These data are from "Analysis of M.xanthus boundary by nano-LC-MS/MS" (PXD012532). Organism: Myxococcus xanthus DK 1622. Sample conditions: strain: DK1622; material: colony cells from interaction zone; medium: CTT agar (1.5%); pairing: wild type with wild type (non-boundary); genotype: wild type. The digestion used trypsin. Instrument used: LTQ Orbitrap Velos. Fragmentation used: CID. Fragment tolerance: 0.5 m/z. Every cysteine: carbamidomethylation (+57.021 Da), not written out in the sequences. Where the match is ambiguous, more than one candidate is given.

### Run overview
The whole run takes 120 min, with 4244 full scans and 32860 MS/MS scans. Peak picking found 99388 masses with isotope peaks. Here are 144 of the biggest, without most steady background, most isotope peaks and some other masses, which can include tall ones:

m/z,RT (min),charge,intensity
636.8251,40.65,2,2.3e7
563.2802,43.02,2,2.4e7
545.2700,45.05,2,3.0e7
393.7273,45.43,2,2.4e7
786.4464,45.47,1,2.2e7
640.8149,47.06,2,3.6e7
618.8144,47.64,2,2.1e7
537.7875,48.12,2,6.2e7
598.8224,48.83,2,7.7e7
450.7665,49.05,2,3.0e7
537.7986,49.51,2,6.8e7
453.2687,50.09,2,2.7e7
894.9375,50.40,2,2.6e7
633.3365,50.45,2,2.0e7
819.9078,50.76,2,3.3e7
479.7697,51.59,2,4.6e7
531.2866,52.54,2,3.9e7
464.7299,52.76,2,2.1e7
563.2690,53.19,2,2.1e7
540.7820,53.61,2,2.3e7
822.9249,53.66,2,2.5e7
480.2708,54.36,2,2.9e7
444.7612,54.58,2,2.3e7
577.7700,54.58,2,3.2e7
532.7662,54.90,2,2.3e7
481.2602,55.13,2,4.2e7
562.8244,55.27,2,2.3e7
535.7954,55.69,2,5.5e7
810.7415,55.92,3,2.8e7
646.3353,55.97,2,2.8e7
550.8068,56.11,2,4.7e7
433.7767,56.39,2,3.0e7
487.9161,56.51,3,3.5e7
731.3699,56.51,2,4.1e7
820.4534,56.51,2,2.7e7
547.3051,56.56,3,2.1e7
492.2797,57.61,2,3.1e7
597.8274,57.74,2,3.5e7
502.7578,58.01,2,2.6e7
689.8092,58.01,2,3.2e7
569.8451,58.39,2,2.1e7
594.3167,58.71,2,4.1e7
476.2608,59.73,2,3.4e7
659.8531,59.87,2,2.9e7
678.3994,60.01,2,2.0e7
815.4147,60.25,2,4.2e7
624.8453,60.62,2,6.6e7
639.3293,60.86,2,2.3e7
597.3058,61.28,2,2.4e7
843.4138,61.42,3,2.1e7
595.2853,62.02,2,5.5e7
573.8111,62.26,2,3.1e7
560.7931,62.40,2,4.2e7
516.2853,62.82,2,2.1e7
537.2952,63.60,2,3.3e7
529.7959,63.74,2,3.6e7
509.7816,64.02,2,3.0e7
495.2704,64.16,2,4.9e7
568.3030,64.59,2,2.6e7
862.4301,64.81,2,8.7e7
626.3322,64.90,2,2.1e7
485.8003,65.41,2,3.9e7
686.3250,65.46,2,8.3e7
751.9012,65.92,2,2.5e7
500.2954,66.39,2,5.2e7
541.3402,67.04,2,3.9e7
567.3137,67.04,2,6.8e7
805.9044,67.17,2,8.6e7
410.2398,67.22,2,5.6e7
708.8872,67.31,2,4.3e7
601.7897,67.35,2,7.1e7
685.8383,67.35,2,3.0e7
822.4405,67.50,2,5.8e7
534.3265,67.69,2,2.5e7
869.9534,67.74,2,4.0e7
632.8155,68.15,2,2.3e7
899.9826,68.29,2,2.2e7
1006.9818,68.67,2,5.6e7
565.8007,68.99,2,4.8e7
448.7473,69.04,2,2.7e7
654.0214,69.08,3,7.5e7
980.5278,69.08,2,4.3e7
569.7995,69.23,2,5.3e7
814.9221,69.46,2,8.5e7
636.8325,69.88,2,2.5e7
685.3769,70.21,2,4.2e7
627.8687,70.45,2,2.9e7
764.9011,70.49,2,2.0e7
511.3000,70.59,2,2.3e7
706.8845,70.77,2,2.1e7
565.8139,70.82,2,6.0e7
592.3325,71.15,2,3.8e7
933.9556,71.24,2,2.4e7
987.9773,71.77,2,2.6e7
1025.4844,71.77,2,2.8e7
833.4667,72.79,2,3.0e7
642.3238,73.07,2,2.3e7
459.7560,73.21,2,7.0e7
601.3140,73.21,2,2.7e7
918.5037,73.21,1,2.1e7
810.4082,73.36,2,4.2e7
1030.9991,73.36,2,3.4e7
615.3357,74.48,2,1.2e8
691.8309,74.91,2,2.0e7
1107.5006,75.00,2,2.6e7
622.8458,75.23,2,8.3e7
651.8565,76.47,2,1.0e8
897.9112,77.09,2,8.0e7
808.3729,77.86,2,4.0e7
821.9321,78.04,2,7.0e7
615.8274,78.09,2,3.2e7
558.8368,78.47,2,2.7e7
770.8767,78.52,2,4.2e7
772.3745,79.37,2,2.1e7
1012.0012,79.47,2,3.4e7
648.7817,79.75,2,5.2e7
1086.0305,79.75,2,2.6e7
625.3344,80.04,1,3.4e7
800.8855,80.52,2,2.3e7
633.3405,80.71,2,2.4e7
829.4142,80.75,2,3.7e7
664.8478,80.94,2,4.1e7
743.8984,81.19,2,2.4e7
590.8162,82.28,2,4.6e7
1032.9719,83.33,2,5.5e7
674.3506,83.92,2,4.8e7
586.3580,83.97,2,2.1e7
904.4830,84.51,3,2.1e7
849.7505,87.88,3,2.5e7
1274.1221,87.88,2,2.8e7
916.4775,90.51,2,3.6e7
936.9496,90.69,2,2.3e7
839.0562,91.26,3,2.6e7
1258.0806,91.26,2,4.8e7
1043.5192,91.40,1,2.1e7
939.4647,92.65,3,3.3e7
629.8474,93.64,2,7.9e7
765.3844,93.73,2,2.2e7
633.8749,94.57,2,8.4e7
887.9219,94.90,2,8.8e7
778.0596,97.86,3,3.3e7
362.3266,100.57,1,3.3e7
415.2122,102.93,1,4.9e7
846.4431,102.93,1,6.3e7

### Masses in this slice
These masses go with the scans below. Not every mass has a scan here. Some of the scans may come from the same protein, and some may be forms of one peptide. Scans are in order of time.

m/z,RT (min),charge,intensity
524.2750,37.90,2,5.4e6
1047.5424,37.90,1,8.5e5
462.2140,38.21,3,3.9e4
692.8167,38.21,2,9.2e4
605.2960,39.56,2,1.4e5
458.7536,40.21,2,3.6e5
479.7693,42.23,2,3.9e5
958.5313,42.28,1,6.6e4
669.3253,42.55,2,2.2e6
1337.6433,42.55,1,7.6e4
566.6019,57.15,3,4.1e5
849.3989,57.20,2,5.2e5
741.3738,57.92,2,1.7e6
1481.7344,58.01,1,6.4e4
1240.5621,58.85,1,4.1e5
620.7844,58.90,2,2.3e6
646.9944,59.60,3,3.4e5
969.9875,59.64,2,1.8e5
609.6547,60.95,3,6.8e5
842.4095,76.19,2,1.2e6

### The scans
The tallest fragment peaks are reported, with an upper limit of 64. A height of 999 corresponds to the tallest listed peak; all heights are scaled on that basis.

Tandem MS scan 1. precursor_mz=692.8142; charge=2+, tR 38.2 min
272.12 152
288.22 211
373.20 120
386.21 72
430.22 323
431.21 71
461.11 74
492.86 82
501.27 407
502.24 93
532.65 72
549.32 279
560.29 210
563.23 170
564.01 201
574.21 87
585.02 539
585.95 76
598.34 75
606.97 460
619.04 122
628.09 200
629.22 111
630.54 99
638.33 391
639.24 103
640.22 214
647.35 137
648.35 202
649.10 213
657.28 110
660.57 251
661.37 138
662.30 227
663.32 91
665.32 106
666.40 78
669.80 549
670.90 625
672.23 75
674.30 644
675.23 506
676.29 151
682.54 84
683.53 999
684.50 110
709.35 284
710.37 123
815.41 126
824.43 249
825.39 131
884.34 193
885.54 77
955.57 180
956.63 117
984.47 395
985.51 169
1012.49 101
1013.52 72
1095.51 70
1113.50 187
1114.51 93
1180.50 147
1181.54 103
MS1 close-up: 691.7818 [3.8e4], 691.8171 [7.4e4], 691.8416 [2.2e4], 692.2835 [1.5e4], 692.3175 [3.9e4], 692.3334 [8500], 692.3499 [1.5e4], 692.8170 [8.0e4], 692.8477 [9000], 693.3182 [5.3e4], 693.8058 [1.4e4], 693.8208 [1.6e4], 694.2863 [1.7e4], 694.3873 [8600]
Matches:
* TADLCDAHAGTPR	very strong
Peak assignments:
272.12 y2+
288.22 b3+
373.20 y3+
430.22 y4+
431.21 y4+ M+1
492.86 y9++
501.27 y5+
502.24 y5+ M+1
549.32 y10++
606.97 y11++
638.33 y6+
639.24 y6+ M+1
683.53 p-H2O++
709.35 y7+
710.37 y7+ M+1
824.43 y8+
825.39 y8+ M+1
884.34 b8+
984.47 y9+
985.51 y9+ M+1
1012.49 b10+
1013.52 b10+ M+1
1095.51 b11-H2O+
1113.50 b11+
1114.51 b11+ M+1

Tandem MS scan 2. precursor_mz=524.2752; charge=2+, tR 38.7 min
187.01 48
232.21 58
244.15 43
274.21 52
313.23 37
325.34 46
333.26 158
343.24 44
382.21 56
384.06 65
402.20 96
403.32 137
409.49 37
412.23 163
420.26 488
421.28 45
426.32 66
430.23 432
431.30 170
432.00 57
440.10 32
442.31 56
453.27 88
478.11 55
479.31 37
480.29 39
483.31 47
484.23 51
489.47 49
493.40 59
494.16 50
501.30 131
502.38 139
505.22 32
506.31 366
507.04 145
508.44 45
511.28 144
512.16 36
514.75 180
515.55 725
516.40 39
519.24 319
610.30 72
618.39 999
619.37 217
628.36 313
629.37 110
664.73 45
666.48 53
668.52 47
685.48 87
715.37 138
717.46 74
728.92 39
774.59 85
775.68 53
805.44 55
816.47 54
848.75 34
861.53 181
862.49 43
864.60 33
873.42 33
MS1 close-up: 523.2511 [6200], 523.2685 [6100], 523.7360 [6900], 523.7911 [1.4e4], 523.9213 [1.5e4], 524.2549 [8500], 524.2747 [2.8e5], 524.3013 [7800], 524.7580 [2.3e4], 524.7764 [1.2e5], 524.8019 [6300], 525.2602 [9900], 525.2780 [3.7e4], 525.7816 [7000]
Matches:
* GESGVVVSTGR	very strong
Peak assignments:
187.01 b2+
232.21 y2+
274.21 b3+
313.23 b4-H2O+
333.26 y3+
402.20 y4-H2O+ or a5+
403.32 y4-NH3+
412.23 b5-H2O+
420.26 y4+
421.28 y4+ M+1
430.23 b5+
501.30 y5-H2O+ or a6+
502.38 y5-NH3+
511.28 b6-H2O+
512.16 b6-H2O+ M+1
515.55 p-H2O++
519.24 y5+
610.30 b7-H2O+
618.39 y6+
619.37 y6+ M+1
628.36 b7+
629.37 b7+ M+1
715.37 b8+
717.46 y7+
774.59 y8+
775.68 y8+ M+1
816.47 b9+
861.53 y9+
862.49 y9+ M+1
873.42 b10+

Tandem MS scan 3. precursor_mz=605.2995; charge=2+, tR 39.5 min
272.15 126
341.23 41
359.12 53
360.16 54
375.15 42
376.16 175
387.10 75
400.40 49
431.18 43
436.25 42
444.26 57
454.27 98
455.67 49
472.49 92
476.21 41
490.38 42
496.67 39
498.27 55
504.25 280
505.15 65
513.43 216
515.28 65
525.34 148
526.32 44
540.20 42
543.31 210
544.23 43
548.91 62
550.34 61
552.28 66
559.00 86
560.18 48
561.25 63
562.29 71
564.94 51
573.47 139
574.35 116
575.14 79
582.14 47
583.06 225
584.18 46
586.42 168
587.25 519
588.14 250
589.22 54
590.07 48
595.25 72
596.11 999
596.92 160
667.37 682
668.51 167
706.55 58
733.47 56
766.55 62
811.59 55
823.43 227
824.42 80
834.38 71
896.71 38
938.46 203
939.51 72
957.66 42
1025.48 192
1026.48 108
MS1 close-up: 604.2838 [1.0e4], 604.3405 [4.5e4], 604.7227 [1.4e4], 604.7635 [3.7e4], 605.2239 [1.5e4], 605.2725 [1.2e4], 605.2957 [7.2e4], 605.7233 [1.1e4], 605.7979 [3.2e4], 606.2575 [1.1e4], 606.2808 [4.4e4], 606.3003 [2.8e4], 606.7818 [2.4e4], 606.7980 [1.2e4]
Matches:
* LASDGVYQSNR	very strong
Peak assignments:
272.15 b3+
376.16 y3+
444.26 b5+
504.25 y4+
505.15 y4+ M+1
513.43 y9++
515.28 a6+
525.34 b6-H2O+
526.32 b6-H2O+ M+1
543.31 b6+
544.23 b6+ M+1
596.11 p-H2O++
667.37 y5+
668.51 y5+ M+1
766.55 y6+
823.43 y7+
824.42 y7+ M+1
834.38 b8+
938.46 y8+
939.51 y8+ M+1
1025.48 y9+
1026.48 y9+ M+1

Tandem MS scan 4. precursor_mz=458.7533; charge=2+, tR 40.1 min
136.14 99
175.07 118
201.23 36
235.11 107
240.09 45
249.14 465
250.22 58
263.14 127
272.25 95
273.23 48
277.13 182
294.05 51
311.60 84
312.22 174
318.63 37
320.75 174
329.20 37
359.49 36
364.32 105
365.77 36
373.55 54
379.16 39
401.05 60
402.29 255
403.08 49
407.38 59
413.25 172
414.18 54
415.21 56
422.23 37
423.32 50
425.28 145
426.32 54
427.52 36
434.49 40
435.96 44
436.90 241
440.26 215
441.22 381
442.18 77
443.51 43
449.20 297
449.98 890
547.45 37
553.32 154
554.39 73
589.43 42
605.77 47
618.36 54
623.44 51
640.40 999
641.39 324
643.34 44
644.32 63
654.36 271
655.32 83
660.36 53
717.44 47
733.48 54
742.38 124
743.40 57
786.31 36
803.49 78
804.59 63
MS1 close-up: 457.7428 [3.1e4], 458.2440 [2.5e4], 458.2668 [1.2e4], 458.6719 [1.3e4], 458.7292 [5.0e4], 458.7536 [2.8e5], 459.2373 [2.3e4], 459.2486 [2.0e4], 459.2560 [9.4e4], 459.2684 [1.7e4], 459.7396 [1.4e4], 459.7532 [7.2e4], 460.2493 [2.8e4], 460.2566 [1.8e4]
Matches:
* LYSQLHR	very strong
Peak assignments:
136.14 Y immonium
175.07 y1+
249.14 a2+
277.13 b2+
312.22 y2+
320.75 y5++
364.32 b3+
402.29 y6++
425.28 y3+
426.32 y3+ M+1
449.98 p-H2O++
553.32 y4+
554.39 y4+ M+1
640.40 y5+
641.39 y5+ M+1
742.38 b6+
743.40 b6+ M+1
803.49 y6+

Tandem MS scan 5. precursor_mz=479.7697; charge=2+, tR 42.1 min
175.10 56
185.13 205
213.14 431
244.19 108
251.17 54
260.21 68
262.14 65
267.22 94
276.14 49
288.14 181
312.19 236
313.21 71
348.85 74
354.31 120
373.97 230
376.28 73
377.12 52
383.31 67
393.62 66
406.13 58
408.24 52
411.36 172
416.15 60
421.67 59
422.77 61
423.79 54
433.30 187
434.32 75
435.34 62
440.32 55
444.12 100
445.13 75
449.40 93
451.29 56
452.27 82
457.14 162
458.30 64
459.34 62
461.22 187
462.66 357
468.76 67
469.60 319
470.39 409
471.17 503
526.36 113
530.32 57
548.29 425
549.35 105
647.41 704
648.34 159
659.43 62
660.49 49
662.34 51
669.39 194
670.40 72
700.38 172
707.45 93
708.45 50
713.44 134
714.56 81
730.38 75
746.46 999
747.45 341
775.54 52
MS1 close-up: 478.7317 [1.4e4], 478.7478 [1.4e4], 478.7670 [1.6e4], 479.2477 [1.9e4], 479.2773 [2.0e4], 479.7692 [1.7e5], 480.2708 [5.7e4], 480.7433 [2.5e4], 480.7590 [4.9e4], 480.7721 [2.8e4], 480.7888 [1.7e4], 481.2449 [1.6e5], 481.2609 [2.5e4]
Matches:
* VLVVDGGGSR	very strong
Peak assignments:
175.10 y1+
185.13 a2+
213.14 b2+
244.19 y2-H2O+
262.14 y2+
312.19 b3+
373.97 y8++
376.28 y4+
383.31 a4+
411.36 b4+
433.30 y5+
434.32 y5+ M+1
471.17 p-H2O++
526.36 b5+
530.32 y6-H2O+
548.29 y6+
549.35 y6+ M+1
647.41 y7+
648.34 y7+ M+1
746.46 y8+
747.45 y8+ M+1

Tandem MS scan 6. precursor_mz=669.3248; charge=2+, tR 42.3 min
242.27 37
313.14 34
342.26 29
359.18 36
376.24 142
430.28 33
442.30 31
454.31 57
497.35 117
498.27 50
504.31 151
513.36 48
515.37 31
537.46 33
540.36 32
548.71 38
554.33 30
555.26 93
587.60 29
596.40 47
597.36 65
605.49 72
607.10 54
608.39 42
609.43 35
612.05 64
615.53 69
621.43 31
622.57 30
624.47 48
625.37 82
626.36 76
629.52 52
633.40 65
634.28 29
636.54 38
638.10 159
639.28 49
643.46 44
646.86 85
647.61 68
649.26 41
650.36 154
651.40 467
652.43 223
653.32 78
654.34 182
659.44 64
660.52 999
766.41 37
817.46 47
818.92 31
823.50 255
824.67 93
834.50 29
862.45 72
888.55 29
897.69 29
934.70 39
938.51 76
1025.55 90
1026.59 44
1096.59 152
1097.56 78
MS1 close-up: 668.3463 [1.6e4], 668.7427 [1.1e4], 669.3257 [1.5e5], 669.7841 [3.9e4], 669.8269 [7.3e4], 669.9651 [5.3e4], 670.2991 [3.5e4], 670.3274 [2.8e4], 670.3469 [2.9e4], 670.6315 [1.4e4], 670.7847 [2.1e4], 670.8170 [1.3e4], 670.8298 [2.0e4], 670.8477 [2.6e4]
Against scan 3, this peptide measures about 128.05 Da heavier. Shared peaks include that scan's y3+, y4+, y6+, y7+, y8+ and y9+.
Matches:
* QLASDGVYQSNR	very strong
Peak assignments:
242.27 b2+
376.24 y3+
497.35 b5-H2O+
504.31 y4+
515.37 b5+
554.33 b6-H2O+
555.26 b6-NH3+
643.46 a7+
650.36 y5-NH3+
654.34 b7-NH3+
660.52 p-H2O++
766.41 y6+
817.46 b8-NH3+
823.50 y7+
824.67 y7+ M+1
834.50 b8+
938.51 y8+
1025.55 y9+
1026.59 y9+ M+1
1096.59 y10+
1097.56 y10+ M+1

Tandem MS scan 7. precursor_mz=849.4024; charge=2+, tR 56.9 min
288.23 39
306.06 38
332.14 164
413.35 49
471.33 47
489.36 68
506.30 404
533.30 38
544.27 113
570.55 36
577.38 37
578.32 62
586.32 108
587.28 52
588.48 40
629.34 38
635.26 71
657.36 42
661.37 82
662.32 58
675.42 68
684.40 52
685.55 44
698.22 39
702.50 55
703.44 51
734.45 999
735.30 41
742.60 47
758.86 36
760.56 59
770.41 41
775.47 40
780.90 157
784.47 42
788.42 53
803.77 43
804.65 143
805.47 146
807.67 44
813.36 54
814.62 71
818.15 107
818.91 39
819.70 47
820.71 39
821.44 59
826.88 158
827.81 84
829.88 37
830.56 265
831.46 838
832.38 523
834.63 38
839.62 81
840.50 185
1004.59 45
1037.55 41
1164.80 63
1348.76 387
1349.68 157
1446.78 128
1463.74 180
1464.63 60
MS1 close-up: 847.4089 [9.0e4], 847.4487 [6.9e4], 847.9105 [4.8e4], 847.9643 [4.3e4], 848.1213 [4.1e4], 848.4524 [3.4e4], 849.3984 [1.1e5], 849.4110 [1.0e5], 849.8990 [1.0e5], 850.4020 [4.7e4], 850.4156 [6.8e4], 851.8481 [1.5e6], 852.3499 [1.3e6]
Matches:
* HPDAICTLEGAGATER	very strong
Peak assignments:
332.14 b3-H2O+
506.30 a5+
533.30 y5+
586.32 y6-H2O+
661.37 y7+
780.90 y15++
840.50 p-H2O++
1004.59 y10+
1037.55 b9+
1348.76 y13+
1349.68 y13+ M+1
1446.78 y14-NH3+
1463.74 y14+
1464.63 y14+ M+1

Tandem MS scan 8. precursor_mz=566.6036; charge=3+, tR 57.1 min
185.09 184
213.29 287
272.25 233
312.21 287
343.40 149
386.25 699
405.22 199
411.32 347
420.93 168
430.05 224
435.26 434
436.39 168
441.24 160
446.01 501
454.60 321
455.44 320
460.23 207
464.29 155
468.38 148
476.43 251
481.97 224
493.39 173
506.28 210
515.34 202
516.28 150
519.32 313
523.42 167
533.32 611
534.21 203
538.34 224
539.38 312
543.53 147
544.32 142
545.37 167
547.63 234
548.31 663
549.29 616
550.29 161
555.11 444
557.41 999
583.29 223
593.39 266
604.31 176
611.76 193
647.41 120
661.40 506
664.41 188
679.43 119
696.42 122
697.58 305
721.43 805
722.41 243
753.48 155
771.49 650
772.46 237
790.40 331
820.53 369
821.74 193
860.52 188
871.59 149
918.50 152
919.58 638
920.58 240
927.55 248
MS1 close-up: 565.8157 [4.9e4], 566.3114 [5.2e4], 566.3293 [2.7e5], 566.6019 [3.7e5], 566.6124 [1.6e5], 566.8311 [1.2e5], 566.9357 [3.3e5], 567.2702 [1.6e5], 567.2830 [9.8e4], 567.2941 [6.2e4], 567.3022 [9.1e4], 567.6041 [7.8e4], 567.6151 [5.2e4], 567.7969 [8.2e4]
Matches:
* HPDAICTLEGAGATER	very strong
Peak assignments:
405.22 y3+
454.60 b8++
476.43 y4+
515.34 y5-H2O+
519.32 b9++
533.32 y5+
604.31 y6+
611.76 b12++
647.41 b13++
661.40 y7+
790.40 y8+

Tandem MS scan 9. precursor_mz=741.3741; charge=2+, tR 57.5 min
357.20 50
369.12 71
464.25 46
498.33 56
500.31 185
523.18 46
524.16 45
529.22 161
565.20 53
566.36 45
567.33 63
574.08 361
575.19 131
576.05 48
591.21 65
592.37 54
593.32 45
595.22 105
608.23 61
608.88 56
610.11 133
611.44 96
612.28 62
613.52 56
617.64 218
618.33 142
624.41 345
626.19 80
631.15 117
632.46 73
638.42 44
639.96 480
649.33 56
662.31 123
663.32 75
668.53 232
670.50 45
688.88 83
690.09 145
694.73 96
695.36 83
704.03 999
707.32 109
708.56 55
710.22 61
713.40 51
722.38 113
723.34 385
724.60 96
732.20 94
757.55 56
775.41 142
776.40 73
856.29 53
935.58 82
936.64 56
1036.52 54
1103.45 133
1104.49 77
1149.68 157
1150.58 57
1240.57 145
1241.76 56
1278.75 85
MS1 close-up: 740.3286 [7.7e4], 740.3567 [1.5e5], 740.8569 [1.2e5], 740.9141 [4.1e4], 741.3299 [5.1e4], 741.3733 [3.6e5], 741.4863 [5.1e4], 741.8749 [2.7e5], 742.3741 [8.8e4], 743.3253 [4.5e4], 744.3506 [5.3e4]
Matches:
* IKHPDAICTLEGAG	very strong
Peak assignments:
529.22 y6-H2O+
591.21 b5+
639.96 b11++
662.31 b6+
668.53 b12++
704.03 b13++
707.32 y7+
732.20 p-H2O++
757.55 b7-H2O+
775.41 b7+
776.40 b7+ M+1
935.58 b8+
936.64 b8+ M+1
1036.52 b9+
1103.45 y11+
1104.49 y11+ M+1
1149.68 b10+
1150.58 b10+ M+1
1240.57 y12+
1241.76 y12+ M+1
1278.75 b11+

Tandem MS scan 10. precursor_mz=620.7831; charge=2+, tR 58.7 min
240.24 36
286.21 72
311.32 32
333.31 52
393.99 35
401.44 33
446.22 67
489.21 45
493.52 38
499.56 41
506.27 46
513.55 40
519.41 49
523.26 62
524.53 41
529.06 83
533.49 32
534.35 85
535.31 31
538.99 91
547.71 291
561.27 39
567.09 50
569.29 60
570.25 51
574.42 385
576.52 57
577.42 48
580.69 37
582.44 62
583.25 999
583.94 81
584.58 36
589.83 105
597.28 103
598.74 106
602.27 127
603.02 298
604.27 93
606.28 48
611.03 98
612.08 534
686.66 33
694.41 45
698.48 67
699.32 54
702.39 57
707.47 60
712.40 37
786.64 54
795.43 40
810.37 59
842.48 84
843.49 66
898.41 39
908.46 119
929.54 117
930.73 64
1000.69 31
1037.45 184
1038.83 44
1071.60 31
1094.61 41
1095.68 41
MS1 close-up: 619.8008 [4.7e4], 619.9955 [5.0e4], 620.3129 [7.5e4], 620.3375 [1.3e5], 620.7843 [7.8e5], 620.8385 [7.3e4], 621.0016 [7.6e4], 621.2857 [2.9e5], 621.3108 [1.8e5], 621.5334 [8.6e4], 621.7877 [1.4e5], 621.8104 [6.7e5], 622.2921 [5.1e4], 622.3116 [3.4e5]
Compared with scan 9, the neutral mass is about 241.18 Da lighter. Recurring here: that scan's y7+. Shifted by that mass: scan 9's b7+ to 534.35 (b5+ here), b8+ to 694.41 (b6+ here), b9+ to 795.43 (b7+ here), b10+ to 908.46 (b8+ here), b11+ to 1037.45 (b9+ here).
Matches:
* HPDAICTLEGAG	very strong
Peak assignments:
333.31 y4+
446.22 y5+
506.27 a5+
534.35 b5+
535.31 b5+ M+1
574.42 b11-H2O++
583.25 b11++
612.08 p-H2O++
694.41 b6+
707.47 y7+
795.43 b7+
908.46 b8+
1037.45 b9+
1094.61 b10+

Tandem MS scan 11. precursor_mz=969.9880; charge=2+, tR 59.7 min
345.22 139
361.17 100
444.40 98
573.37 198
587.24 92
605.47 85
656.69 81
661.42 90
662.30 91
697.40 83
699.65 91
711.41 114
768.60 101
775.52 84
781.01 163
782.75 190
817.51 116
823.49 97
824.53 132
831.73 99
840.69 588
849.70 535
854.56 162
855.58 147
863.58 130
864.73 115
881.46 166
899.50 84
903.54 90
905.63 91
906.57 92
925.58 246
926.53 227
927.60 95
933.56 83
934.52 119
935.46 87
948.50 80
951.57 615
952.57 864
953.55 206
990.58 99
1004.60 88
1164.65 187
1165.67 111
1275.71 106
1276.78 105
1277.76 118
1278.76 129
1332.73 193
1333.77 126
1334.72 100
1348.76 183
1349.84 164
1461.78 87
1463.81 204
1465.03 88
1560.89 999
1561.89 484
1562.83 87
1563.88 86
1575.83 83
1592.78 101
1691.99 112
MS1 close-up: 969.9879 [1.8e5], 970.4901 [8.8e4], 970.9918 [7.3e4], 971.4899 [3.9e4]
Against scan 7, this peptide measures about 241.17 Da heavier. The peaks in common include that scan's y7+, y10+, y13+ and y15++. Moved by the same mass: scan 7's b9+ to 1278.76 (b11+ here).
Matches:
* IKHPDAICTLEGAGATER	very strong
Peak assignments:
573.37 b5-H2O+
661.42 y7+
775.52 b7+
781.01 y15++
840.69 y16-H2O++
849.70 y16++
903.54 y9+
1004.60 y10+
1164.65 y11+
1165.67 y11+ M+1
1277.76 y12+
1278.76 b11+
1348.76 y13+
1349.84 y13+ M+1
1463.81 y14+ or b14+
1560.89 y15+
1561.89 y15+ M+1

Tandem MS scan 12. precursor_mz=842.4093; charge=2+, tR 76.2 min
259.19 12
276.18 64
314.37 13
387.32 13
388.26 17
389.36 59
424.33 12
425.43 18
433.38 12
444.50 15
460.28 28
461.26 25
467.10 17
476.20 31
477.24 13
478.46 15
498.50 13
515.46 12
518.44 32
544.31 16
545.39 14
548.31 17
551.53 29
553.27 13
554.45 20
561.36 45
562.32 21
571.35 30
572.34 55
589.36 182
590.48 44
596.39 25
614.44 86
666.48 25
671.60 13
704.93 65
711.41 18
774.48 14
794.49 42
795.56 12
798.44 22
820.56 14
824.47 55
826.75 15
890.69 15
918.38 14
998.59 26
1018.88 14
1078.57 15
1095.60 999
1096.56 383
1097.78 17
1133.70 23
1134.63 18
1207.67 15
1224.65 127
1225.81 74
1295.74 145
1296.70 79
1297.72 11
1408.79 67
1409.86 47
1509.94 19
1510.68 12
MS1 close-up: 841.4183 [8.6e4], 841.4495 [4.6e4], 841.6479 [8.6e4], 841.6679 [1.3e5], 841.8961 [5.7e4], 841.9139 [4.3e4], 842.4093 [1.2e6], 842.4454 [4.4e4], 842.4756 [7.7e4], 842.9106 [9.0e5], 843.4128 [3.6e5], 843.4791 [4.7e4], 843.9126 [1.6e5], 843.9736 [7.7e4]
Matches:
* FQIAEPGFQDYGGVR	very strong
Peak assignments:
276.18 b2+
389.36 b3+
460.28 b4+
551.53 y5+
561.36 a5+
571.35 b5-H2O+
572.34 b5-NH3+
589.36 b5+
590.48 b5+ M+1
666.48 y6+
704.93 y13++
794.49 y7+
795.56 y7+ M+1
998.59 y9+
1095.60 y10+
1096.56 y10+ M+1
1133.70 b10+
1134.63 b10+ M+1
1224.65 y11+
1225.81 y11+ M+1
1295.74 y12+
1296.70 b11+
1297.72 b11+ M+1
1408.79 y13+
1409.86 y13+ M+1

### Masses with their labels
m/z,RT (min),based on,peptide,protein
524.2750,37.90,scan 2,GESGVVVSTGR,encA
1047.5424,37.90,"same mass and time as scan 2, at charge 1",GESGVVVSTGR,encA
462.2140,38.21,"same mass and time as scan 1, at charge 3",TADLCDAHAGTPR,4-hydroxy-4-methyl-2-oxoglutarate aldolase (Q1DFB2)
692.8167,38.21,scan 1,TADLCDAHAGTPR,4-hydroxy-4-methyl-2-oxoglutarate aldolase (Q1DFB2)
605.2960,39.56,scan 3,LASDGVYQSNR,encA
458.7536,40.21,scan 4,LYSQLHR,encA
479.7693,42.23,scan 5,VLVVDGGGSR,4-hydroxy-4-methyl-2-oxoglutarate aldolase (Q1DFB2)
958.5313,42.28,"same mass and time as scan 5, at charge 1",VLVVDGGGSR,4-hydroxy-4-methyl-2-oxoglutarate aldolase (Q1DFB2)
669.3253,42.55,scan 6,QLASDGVYQSNR,encA
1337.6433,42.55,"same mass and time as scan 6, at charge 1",QLASDGVYQSNR,encA
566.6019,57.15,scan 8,HPDAICTLEGAGATER,encA
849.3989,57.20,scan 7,HPDAICTLEGAGATER,encA
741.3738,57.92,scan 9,IKHPDAICTLEGAG,encA
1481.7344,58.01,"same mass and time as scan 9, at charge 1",IKHPDAICTLEGAG,encA
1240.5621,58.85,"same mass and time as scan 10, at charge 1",HPDAICTLEGAG,encA
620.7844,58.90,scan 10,HPDAICTLEGAG,encA
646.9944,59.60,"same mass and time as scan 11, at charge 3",IKHPDAICTLEGAGATER,encA
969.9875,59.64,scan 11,IKHPDAICTLEGAGATER,encA
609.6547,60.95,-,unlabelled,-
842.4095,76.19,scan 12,FQIAEPGFQDYGGVR,4-hydroxy-4-methyl-2-oxoglutarate aldolase (Q1DFB2)

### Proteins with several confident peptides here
- Scans 1, 5 and 12: 3 peptides of 4-hydroxy-4-methyl-2-oxoglutarate aldolase (MXAN_0390, Q1DFB2). These scans cover residues 9-36 and 66-75 of its 165 residues.
- Scans 2, 3, 4, 6, 7, 8, 9, 10 and 11: 8 peptides of Type 1 encapsulin shell protein EncA (encA, Q1D6H4). These scans cover residues 189-195, 210-221, 224-234 and 269-286 of its 287 residues.